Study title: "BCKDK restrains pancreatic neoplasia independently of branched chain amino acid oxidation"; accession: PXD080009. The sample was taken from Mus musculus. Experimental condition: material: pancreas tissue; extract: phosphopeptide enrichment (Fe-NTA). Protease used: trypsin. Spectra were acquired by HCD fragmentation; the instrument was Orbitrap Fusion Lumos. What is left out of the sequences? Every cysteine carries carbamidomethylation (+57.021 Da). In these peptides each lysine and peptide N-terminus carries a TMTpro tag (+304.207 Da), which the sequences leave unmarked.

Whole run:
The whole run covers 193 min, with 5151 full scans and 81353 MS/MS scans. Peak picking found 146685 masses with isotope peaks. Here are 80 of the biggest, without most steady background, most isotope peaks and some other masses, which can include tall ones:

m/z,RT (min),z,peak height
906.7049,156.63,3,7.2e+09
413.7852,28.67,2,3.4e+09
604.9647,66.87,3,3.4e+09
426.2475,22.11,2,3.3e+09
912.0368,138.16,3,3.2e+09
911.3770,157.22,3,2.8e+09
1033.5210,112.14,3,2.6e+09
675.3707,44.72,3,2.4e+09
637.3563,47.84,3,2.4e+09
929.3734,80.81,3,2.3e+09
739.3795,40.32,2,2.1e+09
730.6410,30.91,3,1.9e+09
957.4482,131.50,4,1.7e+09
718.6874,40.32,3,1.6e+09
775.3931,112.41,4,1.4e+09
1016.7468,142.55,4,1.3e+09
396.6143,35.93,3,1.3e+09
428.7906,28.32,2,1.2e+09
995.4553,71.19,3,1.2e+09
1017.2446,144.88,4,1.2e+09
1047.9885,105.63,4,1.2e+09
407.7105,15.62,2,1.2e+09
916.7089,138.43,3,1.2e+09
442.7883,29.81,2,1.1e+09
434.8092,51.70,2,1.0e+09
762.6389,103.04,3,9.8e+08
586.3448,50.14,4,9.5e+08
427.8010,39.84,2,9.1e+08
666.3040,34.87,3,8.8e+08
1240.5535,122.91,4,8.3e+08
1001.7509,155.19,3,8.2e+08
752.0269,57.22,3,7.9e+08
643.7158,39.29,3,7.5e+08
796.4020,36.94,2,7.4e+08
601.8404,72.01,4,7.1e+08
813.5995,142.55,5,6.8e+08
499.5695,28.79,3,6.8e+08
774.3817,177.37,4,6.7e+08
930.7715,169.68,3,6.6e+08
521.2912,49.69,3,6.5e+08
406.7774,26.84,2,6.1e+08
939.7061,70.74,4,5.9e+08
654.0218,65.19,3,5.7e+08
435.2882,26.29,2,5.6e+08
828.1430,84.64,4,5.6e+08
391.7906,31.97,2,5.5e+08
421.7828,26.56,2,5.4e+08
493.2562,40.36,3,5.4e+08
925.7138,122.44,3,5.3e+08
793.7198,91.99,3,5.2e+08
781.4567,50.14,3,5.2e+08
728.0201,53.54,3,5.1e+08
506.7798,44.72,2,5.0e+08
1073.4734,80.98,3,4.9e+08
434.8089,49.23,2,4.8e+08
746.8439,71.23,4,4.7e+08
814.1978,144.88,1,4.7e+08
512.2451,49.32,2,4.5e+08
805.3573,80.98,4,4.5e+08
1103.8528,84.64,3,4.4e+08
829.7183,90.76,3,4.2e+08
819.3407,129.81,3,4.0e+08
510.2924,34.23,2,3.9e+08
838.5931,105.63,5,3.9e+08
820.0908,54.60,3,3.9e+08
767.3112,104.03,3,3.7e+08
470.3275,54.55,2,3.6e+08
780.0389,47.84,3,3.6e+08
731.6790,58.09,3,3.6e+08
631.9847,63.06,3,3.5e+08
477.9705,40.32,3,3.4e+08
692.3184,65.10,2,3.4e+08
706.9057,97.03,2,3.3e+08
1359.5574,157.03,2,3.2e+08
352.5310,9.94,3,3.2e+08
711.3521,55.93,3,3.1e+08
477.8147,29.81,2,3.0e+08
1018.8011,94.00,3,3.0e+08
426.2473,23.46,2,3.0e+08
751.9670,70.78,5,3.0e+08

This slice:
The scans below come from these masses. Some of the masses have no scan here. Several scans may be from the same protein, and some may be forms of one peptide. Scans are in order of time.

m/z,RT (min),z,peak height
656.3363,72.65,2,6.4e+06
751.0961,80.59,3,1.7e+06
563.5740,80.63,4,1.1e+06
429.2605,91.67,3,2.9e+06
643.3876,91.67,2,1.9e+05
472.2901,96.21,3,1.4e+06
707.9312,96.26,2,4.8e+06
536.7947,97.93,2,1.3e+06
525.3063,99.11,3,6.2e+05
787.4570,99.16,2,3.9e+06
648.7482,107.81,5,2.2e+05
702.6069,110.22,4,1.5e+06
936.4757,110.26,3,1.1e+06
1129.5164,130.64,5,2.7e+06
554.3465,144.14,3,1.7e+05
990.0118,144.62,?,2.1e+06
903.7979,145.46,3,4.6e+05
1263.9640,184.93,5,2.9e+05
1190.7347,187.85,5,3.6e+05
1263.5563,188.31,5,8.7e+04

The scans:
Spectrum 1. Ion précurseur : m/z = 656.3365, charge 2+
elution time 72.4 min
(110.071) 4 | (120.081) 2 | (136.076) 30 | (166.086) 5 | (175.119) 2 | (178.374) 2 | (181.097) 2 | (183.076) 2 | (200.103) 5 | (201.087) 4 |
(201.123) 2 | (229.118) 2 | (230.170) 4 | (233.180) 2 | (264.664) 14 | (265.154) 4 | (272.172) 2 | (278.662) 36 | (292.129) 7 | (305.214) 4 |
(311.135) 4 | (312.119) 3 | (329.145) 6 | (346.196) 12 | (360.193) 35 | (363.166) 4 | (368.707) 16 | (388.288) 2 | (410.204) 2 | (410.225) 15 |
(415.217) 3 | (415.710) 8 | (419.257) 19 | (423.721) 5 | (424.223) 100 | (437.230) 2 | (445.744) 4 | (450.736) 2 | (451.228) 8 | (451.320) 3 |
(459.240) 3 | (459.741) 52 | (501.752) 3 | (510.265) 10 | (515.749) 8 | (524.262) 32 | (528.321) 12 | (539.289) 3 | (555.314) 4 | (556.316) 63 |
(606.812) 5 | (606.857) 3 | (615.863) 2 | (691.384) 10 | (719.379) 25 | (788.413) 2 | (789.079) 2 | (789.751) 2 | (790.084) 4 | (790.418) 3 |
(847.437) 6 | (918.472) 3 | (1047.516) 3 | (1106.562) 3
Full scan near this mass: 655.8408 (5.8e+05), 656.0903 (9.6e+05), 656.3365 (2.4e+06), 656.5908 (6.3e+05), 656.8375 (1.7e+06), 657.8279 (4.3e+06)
Ions assigned: y1 +F at 166.086; y2 +V at 265.154; b1 +N at 419.257; b2 +H at 556.316; b3 +Y at 719.379; b4 +Q at 847.437; b4²⁺ at 424.223; b5 +A at 918.472; b5²⁺ at 459.741; b6 +E at 1047.516; b6²⁺ at 524.262; b2-NH3 at 539.289; b4-H2O²⁺ at 415.217; b4-NH3²⁺ at 415.710; b5-H2O²⁺ at 450.736; b5-NH3²⁺ at 451.228; b6-NH3²⁺ at 515.749; a2 at 528.321; a3 at 691.384; internal-AE-H2O at 183.076; internal-QA at 200.103; internal-AE at 201.087; internal-EV-CO at 201.123; internal-EV at 229.118; internal-YQ at 292.129; internal-QAE-H2O at 311.135; internal-QAE at 329.145; internal-YQA at 363.166; immonium H at 110.071; immonium F at 120.081; immonium Y at 136.076; cleaved tag at 305.214
Suggested sequence: NHYQAEVF
Certainty: high
Lower-ranked matches: none close

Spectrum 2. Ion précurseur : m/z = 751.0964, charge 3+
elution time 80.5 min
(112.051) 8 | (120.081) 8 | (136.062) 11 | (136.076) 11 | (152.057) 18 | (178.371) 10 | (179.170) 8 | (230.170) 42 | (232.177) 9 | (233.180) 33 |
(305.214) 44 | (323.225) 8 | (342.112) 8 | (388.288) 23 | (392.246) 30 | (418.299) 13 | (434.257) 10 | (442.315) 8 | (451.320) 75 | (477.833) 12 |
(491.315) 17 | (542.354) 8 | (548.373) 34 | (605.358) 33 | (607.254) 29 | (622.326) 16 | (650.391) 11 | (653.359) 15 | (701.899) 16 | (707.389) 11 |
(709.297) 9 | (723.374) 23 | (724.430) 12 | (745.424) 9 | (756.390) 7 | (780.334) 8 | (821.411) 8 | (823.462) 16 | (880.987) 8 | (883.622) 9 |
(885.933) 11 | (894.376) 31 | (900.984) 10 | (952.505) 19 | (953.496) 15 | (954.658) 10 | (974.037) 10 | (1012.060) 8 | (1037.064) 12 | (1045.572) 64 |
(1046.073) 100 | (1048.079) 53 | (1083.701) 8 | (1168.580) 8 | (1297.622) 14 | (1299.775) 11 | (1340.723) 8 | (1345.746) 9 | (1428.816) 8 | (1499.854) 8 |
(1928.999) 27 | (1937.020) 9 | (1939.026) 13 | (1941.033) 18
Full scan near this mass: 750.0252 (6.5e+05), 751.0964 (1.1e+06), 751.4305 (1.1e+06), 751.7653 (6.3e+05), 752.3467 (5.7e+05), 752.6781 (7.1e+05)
Ions assigned: y1 +K at 451.320; y2 +K at 883.622; y2²⁺ at 442.315; y3 +A at 954.658; y3²⁺ at 477.833; y4 +E at 1083.701; y4²⁺ at 542.354; y6 +SE at 1299.775; y6²⁺ at 650.391; y7 +E at 1428.816; y8 +A at 1499.854; y10²⁺ +NF at 880.987; b1 +S at 392.246; b2 +V at 491.315; b3 +N at 605.358; b5 +FA at 823.462; b6 +E at 952.505; b8 +SE at 1168.580; b9 +E at 1297.622; b11²⁺ +AK at 900.984; parent-NH3³⁺ at 745.424; immonium F at 120.081; cleaved tag at 305.214
Suggested sequence: SVNFAESEEAKK
Certainty: high
Lower-ranked matches: none close

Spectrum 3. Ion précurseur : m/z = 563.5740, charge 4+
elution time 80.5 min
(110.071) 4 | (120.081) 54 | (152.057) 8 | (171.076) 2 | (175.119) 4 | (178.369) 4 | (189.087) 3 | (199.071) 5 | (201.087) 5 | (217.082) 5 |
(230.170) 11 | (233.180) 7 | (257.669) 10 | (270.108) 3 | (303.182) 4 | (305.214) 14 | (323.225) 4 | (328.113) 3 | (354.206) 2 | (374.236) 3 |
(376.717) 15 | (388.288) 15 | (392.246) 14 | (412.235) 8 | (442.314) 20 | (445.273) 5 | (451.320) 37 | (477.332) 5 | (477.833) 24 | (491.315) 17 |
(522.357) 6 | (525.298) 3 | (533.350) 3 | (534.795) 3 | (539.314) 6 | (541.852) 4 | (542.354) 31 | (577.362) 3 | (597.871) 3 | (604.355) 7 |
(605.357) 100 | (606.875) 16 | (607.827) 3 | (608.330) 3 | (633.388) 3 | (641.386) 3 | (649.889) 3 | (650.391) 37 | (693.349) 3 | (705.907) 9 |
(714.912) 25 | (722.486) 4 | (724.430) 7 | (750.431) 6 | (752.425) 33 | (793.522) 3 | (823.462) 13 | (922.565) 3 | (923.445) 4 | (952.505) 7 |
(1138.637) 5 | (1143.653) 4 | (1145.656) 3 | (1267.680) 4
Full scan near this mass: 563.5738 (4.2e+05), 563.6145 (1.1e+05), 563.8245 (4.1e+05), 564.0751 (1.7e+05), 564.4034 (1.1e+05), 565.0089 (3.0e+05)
The same neutral mass as scan 2, at another charge and at about the same time. The peaks in common include that scan's b3, b5, b6, y1, y2²⁺, y3²⁺, y4²⁺ and y6²⁺.
Ions assigned: y1 +K at 451.320; y2²⁺ +K at 442.314; y3²⁺ +A at 477.833; y4²⁺ +E at 542.354; y5²⁺ +E at 606.875; y6²⁺ +S at 650.391; y7²⁺ +E at 714.912; y8²⁺ +A at 750.431; b1 +S at 392.246; b2 +V at 491.315; b3 +N at 605.357; b4 +F at 752.425; b5 +A at 823.462; b6 +E at 952.505; y4-H2O²⁺ at 533.350; y5-H2O²⁺ at 597.871; y6-H2O²⁺ at 641.386; y7-H2O²⁺ at 705.907; a3 at 577.362; a4 at 724.430; internal-ES-CO at 189.087; internal-ES-H2O at 199.071; internal-AE at 201.087; internal-ES at 217.082; internal-EAK at 633.388; immonium F at 120.081; cleaved tag at 305.214
Suggested sequence: SVNFAESEEAKK
Certainty: high
Lower-ranked matches: none close

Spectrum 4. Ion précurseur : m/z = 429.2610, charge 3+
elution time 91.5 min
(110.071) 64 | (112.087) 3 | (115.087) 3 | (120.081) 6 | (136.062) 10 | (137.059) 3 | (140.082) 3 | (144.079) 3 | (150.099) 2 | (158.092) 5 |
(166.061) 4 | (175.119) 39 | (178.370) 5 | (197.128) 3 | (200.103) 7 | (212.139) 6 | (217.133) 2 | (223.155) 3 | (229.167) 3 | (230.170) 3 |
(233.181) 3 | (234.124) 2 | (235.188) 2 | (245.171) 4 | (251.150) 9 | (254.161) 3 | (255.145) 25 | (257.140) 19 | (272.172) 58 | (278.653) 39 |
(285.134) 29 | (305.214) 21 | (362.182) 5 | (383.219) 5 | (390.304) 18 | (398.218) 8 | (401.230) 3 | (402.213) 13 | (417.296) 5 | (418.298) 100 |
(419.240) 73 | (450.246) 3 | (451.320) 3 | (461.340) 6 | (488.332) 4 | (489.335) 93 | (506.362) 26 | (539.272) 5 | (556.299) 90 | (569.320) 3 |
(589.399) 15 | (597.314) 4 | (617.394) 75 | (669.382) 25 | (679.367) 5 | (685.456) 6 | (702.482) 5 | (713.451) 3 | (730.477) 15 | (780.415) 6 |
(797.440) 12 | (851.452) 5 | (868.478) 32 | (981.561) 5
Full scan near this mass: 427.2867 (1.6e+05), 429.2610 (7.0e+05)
Ions assigned: y1 +R at 175.119; y2 +P at 272.172; y3 +F at 419.240; y4 +H at 556.299; y4²⁺ at 278.653; y5 +I at 669.382; y6 +Q at 797.440; y7 +A at 868.478; b1 +L at 418.298; b2 +A at 489.335; b3 +Q at 617.394; b4 +I at 730.477; y1-NH3 at 158.092; y2-H2O at 254.161; y2-NH3 at 255.145; y3-H2O at 401.230; y3-NH3 at 402.213; y4-NH3 at 539.272; y6-NH3 at 780.415; y7-NH3 at 851.452; b4-NH3 at 713.451; a1 at 390.304; a2 at 461.340; a3 at 589.399; a4 at 702.482; internal-AQ at 200.103; internal-IH-CO at 223.155; internal-IH at 251.150; internal-HF-CO at 257.140; internal-HF at 285.134; internal-IHF at 398.218; internal-AQIH at 450.246; immonium H at 110.071; immonium R-NH3 at 112.087; immonium F at 120.081; cleaved tag at 305.214
Suggested sequence: LAQIHFPR
Certainty: high
Lower-ranked matches: none close

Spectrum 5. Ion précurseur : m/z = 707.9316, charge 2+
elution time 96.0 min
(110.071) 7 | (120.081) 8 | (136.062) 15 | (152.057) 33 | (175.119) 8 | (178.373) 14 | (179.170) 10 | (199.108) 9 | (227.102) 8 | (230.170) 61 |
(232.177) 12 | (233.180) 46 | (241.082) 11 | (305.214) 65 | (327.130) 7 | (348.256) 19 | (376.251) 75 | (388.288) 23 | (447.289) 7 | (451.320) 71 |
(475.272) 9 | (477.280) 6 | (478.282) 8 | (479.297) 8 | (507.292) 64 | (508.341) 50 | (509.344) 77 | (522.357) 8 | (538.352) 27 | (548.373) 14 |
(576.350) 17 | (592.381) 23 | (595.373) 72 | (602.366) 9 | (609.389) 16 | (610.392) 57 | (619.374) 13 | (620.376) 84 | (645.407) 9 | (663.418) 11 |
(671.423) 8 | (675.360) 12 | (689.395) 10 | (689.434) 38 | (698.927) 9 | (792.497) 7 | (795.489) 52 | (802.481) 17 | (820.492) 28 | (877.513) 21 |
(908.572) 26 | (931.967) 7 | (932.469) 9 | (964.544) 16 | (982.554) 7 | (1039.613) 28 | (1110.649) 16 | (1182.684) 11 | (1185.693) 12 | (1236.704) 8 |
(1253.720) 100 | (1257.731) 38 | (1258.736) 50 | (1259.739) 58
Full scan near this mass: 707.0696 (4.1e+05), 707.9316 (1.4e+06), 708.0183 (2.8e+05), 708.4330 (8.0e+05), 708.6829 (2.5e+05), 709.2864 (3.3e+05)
Ions assigned: y1 +K at 451.320; y2 +S at 538.352; y3 +G at 595.373; y5 +SL at 795.489; y6 +L at 908.572; y7 +M at 1039.613; b1 +A at 376.251; b2 +M at 507.292; b3 +L at 620.376; b5 +SL at 820.492; b6 +G at 877.513; b7 +S at 964.544; b3-H2O at 602.366; b4-H2O at 689.395; b5-H2O at 802.481; a1 at 348.256; a2 at 479.297; a3 at 592.381; a5 at 792.497; parent-H2O²⁺ at 698.927; cleaved tag at 305.214
Suggested sequence: AMLSLGSK
Certainty: high
Lower-ranked matches: none close

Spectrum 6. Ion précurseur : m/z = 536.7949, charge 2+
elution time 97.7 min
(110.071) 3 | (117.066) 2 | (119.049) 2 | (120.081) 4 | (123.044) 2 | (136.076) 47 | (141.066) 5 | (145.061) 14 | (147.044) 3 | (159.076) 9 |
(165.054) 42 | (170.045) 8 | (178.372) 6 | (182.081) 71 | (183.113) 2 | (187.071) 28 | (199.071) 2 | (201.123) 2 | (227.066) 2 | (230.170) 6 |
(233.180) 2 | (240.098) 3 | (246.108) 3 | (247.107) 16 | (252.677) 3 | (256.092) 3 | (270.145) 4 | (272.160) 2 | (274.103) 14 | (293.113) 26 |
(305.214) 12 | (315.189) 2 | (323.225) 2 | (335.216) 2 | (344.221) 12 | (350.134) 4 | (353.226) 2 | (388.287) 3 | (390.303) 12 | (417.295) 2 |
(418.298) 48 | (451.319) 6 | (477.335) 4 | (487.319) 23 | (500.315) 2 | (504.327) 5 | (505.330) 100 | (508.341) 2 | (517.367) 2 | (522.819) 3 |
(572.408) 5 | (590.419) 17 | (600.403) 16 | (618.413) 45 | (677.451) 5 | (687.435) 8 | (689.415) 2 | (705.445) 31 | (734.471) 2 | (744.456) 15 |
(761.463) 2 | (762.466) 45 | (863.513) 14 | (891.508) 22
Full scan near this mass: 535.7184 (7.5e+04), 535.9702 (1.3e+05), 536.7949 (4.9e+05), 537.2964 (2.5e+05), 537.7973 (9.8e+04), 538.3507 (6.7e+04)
Ions assigned: y1 +Y at 182.081; b1 +L at 418.298; b2 +S at 505.330; b3 +I at 618.413; b4 +S at 705.445; b5 +G at 762.466; b6 +E at 891.508; y2-H2O at 293.113; y3-H2O at 350.134; b2-H2O at 487.319; b3-H2O at 600.403; b4-H2O at 687.435; b5-H2O at 744.456; a1 at 390.303; a2 at 477.335; a3 at 590.419; a4 at 677.451; a5 at 734.471; a6 at 863.513; internal-SG-CO at 117.066; internal-SG at 145.061; internal-GE-CO at 159.076; internal-SI-H2O at 183.113; internal-GE at 187.071; internal-SI at 201.123; internal-SGE-H2O at 256.092; internal-SGE at 274.103; immonium Y at 136.076; cleaved tag at 305.214
Suggested sequence: LSISGEY
Certainty: high
Lower-ranked matches: none close

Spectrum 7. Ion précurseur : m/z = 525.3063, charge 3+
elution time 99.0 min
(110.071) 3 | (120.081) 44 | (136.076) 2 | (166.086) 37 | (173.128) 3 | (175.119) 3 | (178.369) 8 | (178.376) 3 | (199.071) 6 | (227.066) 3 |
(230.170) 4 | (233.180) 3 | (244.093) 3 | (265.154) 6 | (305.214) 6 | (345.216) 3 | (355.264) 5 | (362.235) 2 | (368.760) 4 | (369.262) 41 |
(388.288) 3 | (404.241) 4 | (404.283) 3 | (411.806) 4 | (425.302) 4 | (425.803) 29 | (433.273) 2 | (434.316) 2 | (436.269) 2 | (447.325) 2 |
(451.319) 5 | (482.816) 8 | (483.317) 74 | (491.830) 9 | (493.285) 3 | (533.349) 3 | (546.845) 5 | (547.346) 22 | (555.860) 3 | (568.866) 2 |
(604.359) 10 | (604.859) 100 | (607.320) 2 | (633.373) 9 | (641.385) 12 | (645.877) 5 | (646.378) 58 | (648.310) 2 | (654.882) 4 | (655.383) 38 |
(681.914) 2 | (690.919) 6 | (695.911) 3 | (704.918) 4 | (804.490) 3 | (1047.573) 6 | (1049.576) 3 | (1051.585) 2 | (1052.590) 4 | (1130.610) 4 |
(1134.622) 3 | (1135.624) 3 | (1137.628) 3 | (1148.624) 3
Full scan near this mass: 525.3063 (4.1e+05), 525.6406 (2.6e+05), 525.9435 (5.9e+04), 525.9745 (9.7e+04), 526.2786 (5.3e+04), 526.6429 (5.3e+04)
Ions assigned: y1 +F at 166.086; y2 +V at 265.154; b1²⁺ +K at 369.262; b2²⁺ +L at 425.803; b3²⁺ +D at 483.317; b4²⁺ +Q at 547.346; b5²⁺ +D at 604.859; b6²⁺ +T at 655.383; b7²⁺ +V at 704.918; b6-H2O²⁺ at 646.378; b7-H2O²⁺ at 695.911; internal-DQ at 244.093; immonium F at 120.081; cleaved tag at 305.214
Suggested sequence: KLDQDTVF
Certainty: high
Lower-ranked matches: none close

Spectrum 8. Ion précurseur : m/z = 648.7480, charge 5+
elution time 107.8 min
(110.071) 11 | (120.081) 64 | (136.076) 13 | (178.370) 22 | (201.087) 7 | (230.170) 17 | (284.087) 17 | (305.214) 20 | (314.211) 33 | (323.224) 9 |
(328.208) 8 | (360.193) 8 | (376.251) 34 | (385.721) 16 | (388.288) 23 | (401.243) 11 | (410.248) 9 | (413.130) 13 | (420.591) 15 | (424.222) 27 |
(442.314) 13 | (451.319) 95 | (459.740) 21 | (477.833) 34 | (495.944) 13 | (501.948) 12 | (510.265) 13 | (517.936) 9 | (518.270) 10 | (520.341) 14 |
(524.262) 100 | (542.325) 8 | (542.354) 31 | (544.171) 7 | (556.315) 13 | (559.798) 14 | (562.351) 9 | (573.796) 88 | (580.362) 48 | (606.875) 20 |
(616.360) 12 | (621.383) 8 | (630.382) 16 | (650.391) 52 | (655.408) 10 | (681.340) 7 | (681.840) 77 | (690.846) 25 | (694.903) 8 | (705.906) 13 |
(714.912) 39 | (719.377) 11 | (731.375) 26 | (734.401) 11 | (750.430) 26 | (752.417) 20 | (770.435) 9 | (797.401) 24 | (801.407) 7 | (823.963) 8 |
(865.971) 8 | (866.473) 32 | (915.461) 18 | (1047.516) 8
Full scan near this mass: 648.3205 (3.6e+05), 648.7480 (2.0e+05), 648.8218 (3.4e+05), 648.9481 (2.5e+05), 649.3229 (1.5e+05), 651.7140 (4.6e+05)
Relative to scan 2, this peptide measures about 988.44 Da heavier. The peaks in common include that scan's y1, y2²⁺, y3²⁺, y4²⁺ and y6²⁺.
Ions assigned: y1 +K at 451.319; y2²⁺ +K at 442.314; y3²⁺ +A at 477.833; y4²⁺ +E at 542.354; y5²⁺ +E at 606.875; y6²⁺ +S at 650.391; y7²⁺ +E at 714.912; y8²⁺ +A at 750.430; y9²⁺ +F at 823.963; b2 +NH at 556.315; b3 +Y at 719.377; b3²⁺ at 360.193; b4²⁺ +Q at 424.222; b5²⁺ +A at 459.740; b6 +E at 1047.516; b6²⁺ at 524.262; b7²⁺ +V at 573.796; b9²⁺ +FS at 690.846; b11²⁺ +VN at 797.401; y7-H2O²⁺ at 705.906; b9-H2O²⁺ at 681.840; b10-H2O²⁺ at 731.375; internal-AE at 201.087; immonium H at 110.071; immonium F at 120.081; immonium Y at 136.076; cleaved tag at 305.214
Suggested sequence: NHYQAEVFSVNFAESEEAKK
Certainty: high
Lower-ranked matches: none close

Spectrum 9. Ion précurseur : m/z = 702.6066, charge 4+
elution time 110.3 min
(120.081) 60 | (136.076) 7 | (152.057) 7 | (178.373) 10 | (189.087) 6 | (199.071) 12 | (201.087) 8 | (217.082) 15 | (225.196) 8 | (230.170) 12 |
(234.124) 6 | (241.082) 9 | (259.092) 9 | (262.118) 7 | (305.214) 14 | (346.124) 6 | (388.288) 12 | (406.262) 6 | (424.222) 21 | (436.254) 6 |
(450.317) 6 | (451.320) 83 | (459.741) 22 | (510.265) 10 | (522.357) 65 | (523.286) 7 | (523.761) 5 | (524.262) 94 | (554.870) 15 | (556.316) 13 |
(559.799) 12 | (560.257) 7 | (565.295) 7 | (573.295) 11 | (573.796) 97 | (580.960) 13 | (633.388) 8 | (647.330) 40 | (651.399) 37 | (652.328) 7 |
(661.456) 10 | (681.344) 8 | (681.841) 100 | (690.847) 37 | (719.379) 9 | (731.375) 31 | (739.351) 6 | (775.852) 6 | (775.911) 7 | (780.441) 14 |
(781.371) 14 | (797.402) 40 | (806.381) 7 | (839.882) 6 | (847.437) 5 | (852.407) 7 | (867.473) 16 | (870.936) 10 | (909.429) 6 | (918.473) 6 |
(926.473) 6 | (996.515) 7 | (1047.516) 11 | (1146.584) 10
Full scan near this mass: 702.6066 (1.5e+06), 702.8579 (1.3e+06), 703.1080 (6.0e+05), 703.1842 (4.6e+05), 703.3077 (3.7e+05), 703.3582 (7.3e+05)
Relative to scan 8, the neutral mass is about 432.31 Da lighter. Recurring here: that scan's b4²⁺, b5²⁺, b6, b6²⁺, b7²⁺, b9²⁺, b11²⁺ and y1.
Ions assigned: y1 +K at 451.320; y2 +A at 522.357; y3 +E at 651.399; y4 +E at 780.441; y5 +S at 867.473; y6 +E at 996.515; b2 +NH at 556.316; b3 +Y at 719.379; b4 +Q at 847.437; b4²⁺ at 424.222; b5 +A at 918.473; b5²⁺ at 459.741; b6 +E at 1047.516; b6²⁺ at 524.262; b7 +V at 1146.584; b7²⁺ at 573.796; b8²⁺ +F at 647.330; b9²⁺ +S at 690.847; b11²⁺ +VN at 797.402; b12²⁺ +F at 870.936; y3-H2O at 633.388; b9-H2O²⁺ at 681.841; b10-H2O²⁺ at 731.375; internal-ES-CO at 189.087; internal-ES-H2O at 199.071; internal-AE at 201.087; internal-ES at 217.082; internal-NF-CO at 234.124; internal-EE-H2O at 241.082; internal-EE at 259.092; internal-NF at 262.118; internal-ESE at 346.124; immonium F at 120.081; immonium Y at 136.076; cleaved tag at 305.214
Suggested sequence: NHYQAEVFSVNFAESEEAK
Certainty: high
Lower-ranked matches: none close

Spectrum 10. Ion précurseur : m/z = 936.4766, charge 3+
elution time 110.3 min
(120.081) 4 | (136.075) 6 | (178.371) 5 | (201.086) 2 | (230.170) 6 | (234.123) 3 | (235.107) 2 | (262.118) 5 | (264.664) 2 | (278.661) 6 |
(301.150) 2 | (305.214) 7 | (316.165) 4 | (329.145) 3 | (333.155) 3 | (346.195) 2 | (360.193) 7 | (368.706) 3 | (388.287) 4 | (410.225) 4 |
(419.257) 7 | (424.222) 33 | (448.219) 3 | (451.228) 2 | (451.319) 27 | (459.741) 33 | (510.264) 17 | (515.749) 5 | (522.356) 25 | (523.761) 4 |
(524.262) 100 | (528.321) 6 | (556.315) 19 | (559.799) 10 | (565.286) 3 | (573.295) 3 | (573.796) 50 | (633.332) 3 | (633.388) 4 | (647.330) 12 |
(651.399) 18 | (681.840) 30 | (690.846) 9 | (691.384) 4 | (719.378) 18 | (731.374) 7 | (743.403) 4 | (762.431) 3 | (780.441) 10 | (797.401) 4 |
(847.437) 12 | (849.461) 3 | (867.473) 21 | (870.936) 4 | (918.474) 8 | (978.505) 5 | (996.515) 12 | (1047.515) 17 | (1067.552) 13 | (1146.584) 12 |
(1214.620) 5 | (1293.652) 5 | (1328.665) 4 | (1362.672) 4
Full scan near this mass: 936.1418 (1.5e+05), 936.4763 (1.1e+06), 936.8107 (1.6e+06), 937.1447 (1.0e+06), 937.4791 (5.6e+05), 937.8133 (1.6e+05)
The same neutral mass as scan 9, at another charge and at about the same time. Shared peaks include scan 9's b11²⁺, b12²⁺, y1, y2, y3, y4, y5 and y6.
Ions assigned: y1 +K at 451.319; y2 +A at 522.356; y3 +E at 651.399; y4 +E at 780.441; y5 +S at 867.473; y6 +E at 996.515; y7 +A at 1067.552; y8 +F at 1214.620; y9 +N at 1328.665; b1 +N at 419.257; b2 +H at 556.315; b2²⁺ at 278.661; b3 +Y at 719.378; b3²⁺ at 360.193; b4 +Q at 847.437; b4²⁺ at 424.222; b5 +A at 918.474; b5²⁺ at 459.741; b6 +E at 1047.515; b6²⁺ at 524.262; b7 +V at 1146.584; b7²⁺ at 573.796; b8 +F at 1293.652; b8²⁺ at 647.330; b9²⁺ +S at 690.846; b11²⁺ +VN at 797.401; b12²⁺ +F at 870.936; y3-H2O at 633.388; y4-H2O at 762.431; y5-H2O at 849.461; y6-H2O at 978.505; b5-NH3²⁺ at 451.228; b6-NH3²⁺ at 515.749; b7-NH3²⁺ at 565.286; b9-H2O at 1362.672; b9-H2O²⁺ at 681.840; b10-H2O²⁺ at 731.374; a2 at 528.321; a3 at 691.384; internal-AE at 201.086; internal-NF-CO at 234.123; internal-FS at 235.107; internal-NF at 262.118; internal-SVN at 301.150; internal-QAE at 329.145; internal-NFA at 333.155; internal-FSVN at 448.219; immonium F at 120.081; immonium Y at 136.075; cleaved tag at 305.214
Suggested sequence: NHYQAEVFSVNFAESEEAK
Certainty: high
Lower-ranked matches: none close

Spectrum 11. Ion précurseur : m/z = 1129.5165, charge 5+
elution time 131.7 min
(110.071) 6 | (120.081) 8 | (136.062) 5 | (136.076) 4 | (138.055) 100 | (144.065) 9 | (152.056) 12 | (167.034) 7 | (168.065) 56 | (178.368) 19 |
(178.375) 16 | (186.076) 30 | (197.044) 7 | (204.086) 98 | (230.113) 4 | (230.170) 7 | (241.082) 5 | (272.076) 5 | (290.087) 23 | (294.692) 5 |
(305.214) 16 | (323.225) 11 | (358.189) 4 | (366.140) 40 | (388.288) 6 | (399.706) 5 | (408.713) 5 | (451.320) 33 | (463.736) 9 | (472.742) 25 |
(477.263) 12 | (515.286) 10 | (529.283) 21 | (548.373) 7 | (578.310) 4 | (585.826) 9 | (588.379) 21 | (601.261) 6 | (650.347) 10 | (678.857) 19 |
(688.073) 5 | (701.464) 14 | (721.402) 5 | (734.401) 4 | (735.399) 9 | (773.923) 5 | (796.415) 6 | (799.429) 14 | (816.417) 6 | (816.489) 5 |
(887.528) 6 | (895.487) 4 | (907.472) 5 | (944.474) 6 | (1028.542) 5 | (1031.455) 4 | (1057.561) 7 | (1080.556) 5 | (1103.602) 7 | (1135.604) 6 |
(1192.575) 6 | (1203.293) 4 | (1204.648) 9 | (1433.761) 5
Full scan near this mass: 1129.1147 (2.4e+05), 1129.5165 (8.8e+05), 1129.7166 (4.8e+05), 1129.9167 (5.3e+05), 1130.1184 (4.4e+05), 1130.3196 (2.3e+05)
Ions assigned: y1 +K at 451.320; y2 +H at 588.379; y2²⁺ at 294.692; y3 +I at 701.464; y4 +D at 816.489; y5 +A at 887.528; y7 +SE at 1103.602; y8 +T at 1204.648; y10 +TQ at 1433.761; y11²⁺ +L at 773.923; b2 +GD at 477.263; b3 +T at 578.310; b4²⁺ +H at 358.189; b5 +T at 816.417; b5²⁺ at 408.713; b6 +Q at 944.474; b6²⁺ at 472.742; b7 +I at 1057.561; b7²⁺ at 529.283; b8²⁺ +L at 585.826; b9²⁺ +E at 650.347; b10²⁺ +G at 678.857; b11²⁺ +L at 735.399; b12²⁺ +Q at 799.429; b5-H2O²⁺ at 399.706; b6-H2O²⁺ at 463.736; b16-NH3²⁺ at 1028.542; HexNAc fragment at 138.055; HexNAc fragment at 144.065; HexNAc-2H2O at 168.065; HexNAc-H2O at 186.076; HexNAc at 204.086; NeuGc-H2O at 290.087; HexHexNAc at 366.140; Y0³⁺ at 1135.604; Y1³⁺ at 1203.293; internal-TQ at 230.113; immonium H at 110.071; immonium F at 120.081; cleaved tag at 305.214
Suggested sequence: GDTHTQILEGLQFN[Glycan:HexNAc4Hex5NeuGc2]LTQTSEADIHK selected as M+2
Certainty: fairly high
Lower-ranked matches: none close

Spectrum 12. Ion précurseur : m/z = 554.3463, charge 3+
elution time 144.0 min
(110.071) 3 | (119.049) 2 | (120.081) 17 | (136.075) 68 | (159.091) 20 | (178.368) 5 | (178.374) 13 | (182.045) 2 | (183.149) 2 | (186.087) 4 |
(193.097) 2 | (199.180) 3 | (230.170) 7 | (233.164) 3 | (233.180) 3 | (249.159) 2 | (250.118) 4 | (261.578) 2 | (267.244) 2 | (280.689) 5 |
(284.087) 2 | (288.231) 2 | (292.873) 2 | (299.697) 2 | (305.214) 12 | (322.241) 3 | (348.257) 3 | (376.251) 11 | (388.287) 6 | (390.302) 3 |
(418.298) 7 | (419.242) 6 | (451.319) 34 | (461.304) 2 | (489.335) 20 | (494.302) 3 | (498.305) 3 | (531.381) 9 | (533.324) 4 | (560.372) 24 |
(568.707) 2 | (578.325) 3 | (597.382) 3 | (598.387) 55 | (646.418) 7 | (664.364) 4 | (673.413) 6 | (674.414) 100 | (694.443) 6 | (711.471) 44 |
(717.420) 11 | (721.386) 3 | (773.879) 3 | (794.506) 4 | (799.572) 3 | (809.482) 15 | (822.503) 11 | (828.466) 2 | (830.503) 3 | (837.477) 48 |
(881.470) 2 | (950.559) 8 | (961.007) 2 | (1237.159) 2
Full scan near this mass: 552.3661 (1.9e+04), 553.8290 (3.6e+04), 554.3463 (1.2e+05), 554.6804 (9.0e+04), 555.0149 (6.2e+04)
Ions assigned: y1 +K at 451.319; y2 +F at 598.387; y2²⁺ at 299.697; y3 +L at 711.471; b1 +A at 376.251; b2 +L at 489.335; b3 +A at 560.372; b4 +N at 674.414; b5 +Y at 837.477; b6 +I at 950.559; y3-NH3 at 694.443; a1 at 348.257; a4 at 646.418; a5 at 809.482; internal-AN at 186.087; immonium F at 120.081; immonium Y at 136.075; cleaved tag at 305.214
Suggested sequence: ALANYILFK
Certainty: high
Lower-ranked matches: none close

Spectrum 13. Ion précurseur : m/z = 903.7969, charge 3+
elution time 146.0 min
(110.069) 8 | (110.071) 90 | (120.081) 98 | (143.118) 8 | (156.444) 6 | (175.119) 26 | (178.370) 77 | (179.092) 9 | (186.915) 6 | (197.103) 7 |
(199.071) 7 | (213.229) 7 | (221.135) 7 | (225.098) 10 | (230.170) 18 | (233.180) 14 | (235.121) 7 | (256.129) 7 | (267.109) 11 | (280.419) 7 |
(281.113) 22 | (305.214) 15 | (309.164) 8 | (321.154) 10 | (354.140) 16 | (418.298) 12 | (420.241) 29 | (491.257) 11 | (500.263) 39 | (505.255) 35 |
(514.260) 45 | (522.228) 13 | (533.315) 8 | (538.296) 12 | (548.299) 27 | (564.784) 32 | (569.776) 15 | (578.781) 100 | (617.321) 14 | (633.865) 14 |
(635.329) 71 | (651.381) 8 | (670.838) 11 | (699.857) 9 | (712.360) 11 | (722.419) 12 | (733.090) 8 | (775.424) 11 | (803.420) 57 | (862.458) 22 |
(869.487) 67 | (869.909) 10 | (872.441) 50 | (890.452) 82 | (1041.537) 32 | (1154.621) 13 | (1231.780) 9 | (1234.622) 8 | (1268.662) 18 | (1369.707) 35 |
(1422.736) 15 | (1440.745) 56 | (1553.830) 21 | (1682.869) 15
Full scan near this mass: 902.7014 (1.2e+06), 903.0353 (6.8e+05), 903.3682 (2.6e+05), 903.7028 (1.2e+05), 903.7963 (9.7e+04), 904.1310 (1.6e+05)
Ions assigned: y1 +R at 175.119; y4 +SLY at 538.296; y5 +I at 651.381; y6 +A at 722.419; y7 +F at 869.487; y9 +GD at 1041.537; y10 +L at 1154.621; y11 +N at 1268.662; y12 +T at 1369.707; y13 +A at 1440.745; y14 +I at 1553.830; y15 +E at 1682.869; b1 +D at 420.241; b2 +Q at 548.299; b3 +S at 635.329; b5 +PA at 803.420; b6 +S at 890.452; b7²⁺ +H at 514.260; b8²⁺ +E at 578.781; b10²⁺ +IA at 670.838; y2-NH3 at 321.154; y13-H2O at 1422.736; b3-H2O at 617.321; b6-H2O at 872.441; b7-H2O²⁺ at 505.255; b8-H2O²⁺ at 569.776; b11-H2O²⁺ at 712.360; a5 at 775.424; a6 at 862.458; internal-SH-CO at 197.103; internal-SH at 225.098; internal-SPA at 256.129; internal-HE at 267.109; internal-SHE at 354.140; internal-PASHE at 522.228; immonium H at 110.071; immonium F at 120.081; cleaved tag at 305.214
Suggested sequence: DQSPASHEIATNLGDFAISLYR
Certainty: high
Lower-ranked matches: none close

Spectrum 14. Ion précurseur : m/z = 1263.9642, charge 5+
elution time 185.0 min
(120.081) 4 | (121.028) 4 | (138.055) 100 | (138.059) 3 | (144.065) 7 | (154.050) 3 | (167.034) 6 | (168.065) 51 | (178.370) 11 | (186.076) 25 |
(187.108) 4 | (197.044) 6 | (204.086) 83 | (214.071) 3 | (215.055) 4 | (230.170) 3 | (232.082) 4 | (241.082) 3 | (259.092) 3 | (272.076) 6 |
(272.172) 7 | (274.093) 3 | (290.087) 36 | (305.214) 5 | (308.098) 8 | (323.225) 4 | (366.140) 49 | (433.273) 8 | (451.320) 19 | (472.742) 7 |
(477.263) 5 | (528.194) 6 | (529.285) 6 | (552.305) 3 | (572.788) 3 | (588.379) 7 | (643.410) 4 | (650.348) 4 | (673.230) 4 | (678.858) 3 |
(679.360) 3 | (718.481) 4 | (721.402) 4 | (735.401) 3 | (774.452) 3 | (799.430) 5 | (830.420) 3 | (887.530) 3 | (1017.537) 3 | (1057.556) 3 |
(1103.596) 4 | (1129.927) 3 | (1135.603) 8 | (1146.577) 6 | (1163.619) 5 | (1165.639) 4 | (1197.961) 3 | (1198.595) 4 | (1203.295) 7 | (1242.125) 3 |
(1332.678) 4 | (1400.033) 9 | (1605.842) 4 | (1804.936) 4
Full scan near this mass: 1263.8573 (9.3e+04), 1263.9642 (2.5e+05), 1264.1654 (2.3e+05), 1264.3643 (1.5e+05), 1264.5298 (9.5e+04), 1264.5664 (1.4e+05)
Ions assigned: y1 +K at 451.320; y2 +H at 588.379; y5 +ADI at 887.530; y7 +SE at 1103.596; y7²⁺ at 552.305; b2 +GD at 477.263; b6²⁺ at 472.742; b7 +I at 1057.556; b7²⁺ at 529.285; b9²⁺ +LE at 650.348; b10²⁺ +G at 678.858; b11²⁺ +L at 735.401; b12²⁺ +Q at 799.430; HexNAc fragment at 138.055; HexNAc fragment at 144.065; HexNAc-2H2O at 168.065; HexNAc-H2O at 186.076; HexNAc at 204.086; NeuGc-H2O at 290.087; NeuGc at 308.098; HexHexNAc at 366.140; Hex2HexNAc at 528.194; Y0³⁺ at 1135.603; Y1³⁺ at 1203.295; immonium F at 120.081; cleaved tag at 305.214; b10²⁺ isotope at 679.360
Suggested sequence: GDTHTQILEGLQFN[Glycan:HexNAc5Hex6NeuGc3]LTQTSEADIHK selected as M+2
Certainty: fairly high
Lower-ranked matches: none close

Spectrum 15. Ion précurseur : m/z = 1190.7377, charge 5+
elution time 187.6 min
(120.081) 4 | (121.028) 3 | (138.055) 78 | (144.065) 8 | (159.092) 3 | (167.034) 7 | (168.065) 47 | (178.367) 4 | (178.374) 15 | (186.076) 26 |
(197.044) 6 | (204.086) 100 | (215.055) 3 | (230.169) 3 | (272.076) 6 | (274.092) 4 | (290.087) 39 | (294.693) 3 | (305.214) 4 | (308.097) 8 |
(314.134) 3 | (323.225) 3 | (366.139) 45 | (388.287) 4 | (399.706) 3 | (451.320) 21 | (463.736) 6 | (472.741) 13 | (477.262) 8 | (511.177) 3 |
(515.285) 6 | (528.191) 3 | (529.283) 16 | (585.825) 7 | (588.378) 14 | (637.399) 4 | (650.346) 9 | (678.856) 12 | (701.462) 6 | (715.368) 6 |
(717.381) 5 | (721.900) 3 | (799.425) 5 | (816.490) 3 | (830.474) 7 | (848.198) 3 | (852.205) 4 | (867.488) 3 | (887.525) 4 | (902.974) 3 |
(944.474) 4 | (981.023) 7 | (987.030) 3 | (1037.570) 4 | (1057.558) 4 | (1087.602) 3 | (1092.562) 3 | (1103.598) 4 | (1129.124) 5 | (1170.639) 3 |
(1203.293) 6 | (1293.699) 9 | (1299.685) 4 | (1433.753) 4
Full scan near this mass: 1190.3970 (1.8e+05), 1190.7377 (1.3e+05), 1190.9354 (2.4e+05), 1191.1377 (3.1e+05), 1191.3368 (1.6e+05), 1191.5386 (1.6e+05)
Ions assigned: nothing assigned
Suggested sequence: no peptide assigned

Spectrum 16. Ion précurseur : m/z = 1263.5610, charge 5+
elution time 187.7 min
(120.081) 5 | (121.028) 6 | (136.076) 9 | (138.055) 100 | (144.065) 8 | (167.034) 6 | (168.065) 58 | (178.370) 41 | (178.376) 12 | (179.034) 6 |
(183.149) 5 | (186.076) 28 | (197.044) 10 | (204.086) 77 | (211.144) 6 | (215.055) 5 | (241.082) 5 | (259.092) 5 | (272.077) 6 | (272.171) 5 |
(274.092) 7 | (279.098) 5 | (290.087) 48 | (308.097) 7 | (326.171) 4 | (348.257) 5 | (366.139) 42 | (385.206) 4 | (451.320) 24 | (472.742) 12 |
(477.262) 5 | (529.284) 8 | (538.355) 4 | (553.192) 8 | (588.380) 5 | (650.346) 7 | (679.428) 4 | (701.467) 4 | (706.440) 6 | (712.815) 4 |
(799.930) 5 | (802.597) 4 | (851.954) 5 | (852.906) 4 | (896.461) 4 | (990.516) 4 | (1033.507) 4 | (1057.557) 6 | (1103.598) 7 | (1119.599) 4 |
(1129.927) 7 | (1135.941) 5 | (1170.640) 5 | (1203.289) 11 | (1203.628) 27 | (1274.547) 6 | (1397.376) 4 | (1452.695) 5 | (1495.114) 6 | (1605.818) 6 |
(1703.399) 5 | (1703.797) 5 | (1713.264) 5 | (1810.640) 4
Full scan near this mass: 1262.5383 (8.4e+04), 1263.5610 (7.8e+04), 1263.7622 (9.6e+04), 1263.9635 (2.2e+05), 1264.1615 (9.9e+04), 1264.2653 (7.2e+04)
Ions assigned: y1 +K at 451.320; y2 +H at 588.380; y3 +I at 701.467; y7 at 1103.598; b2 +GD at 477.262; b6²⁺ at 472.742; b7 +I at 1057.557; b7²⁺ at 529.284; b8 +L at 1170.640; b9²⁺ +E at 650.346; HexNAc fragment at 138.055; HexNAc fragment at 144.065; HexNAc-2H2O at 168.065; HexNAc-H2O at 186.076; HexNAc at 204.086; NeuGc-H2O at 290.087; NeuGc at 308.097; HexHexNAc at 366.139; Y0⁴⁺ at 851.954; Y1³⁺ at 1203.289; immonium F at 120.081; Y1³⁺ isotope at 1203.628
Suggested sequence: GDTHTQILEGLQFN[Glycan:HexNAc5Hex6NeuGc3]LTQTSEADIHK
Certainty: fairly high
Lower-ranked matches: none close

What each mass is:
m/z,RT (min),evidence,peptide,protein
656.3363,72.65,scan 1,NHYQAEVF,Serpina1a (or a close relative)
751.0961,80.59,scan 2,SVNFAESEEAKK,Serpina1a (or a close relative)
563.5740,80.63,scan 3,SVNFAESEEAKK,Serpina1a (or a close relative)
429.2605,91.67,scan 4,LAQIHFPR,Serpina1a (or a close relative)
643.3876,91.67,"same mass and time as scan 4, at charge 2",LAQIHFPR,Serpina1a (or a close relative)
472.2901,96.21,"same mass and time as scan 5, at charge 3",AMLSLGSK,Serpina1a (or a close relative)
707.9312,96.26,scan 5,AMLSLGSK,Serpina1a (or a close relative)
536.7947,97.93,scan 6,LSISGEY,Serpina1a (or a close relative)
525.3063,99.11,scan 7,KLDQDTVF,Serpina1a (or a close relative)
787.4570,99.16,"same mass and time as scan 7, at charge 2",KLDQDTVF,Serpina1a (or a close relative)
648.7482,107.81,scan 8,NHYQAEVFSVNFAESEEAKK,Serpina1a (or a close relative)
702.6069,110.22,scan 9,NHYQAEVFSVNFAESEEAK,Serpina1a (or a close relative)
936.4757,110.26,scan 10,NHYQAEVFSVNFAESEEAK,Serpina1a (or a close relative)
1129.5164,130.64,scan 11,GDTHTQILEGLQFN[Glycan:HexNAc4Hex5NeuGc2]LTQTSEADIHK selected as M+2,Serpina1a (or a close relative)
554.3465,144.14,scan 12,ALANYILFK,Serpina1a (or a close relative)
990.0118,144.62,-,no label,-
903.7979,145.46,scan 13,DQSPASHEIATNLGDFAISLYR,Serpina1a (or a close relative)
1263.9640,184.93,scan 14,GDTHTQILEGLQFN[Glycan:HexNAc5Hex6NeuGc3]LTQTSEADIHK selected as M+2,Serpina1a (or a close relative)
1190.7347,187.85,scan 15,no label,-
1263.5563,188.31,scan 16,GDTHTQILEGLQFN[Glycan:HexNAc5Hex6NeuGc3]LTQTSEADIHK,Serpina1a (or a close relative)

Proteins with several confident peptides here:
- Scans 1, 2, 3, 4, 5, 6, 7, 8, 9, 10, 11, 12, 13, 14 and 16: 11 peptides of Alpha-1-antitrypsin 1-1 (Serpina1a, P07758). These scans cover residues 36-57, 80-112, 154-173, 193-209 and 301-315 of its 413 residues. Each could also come from a close relative.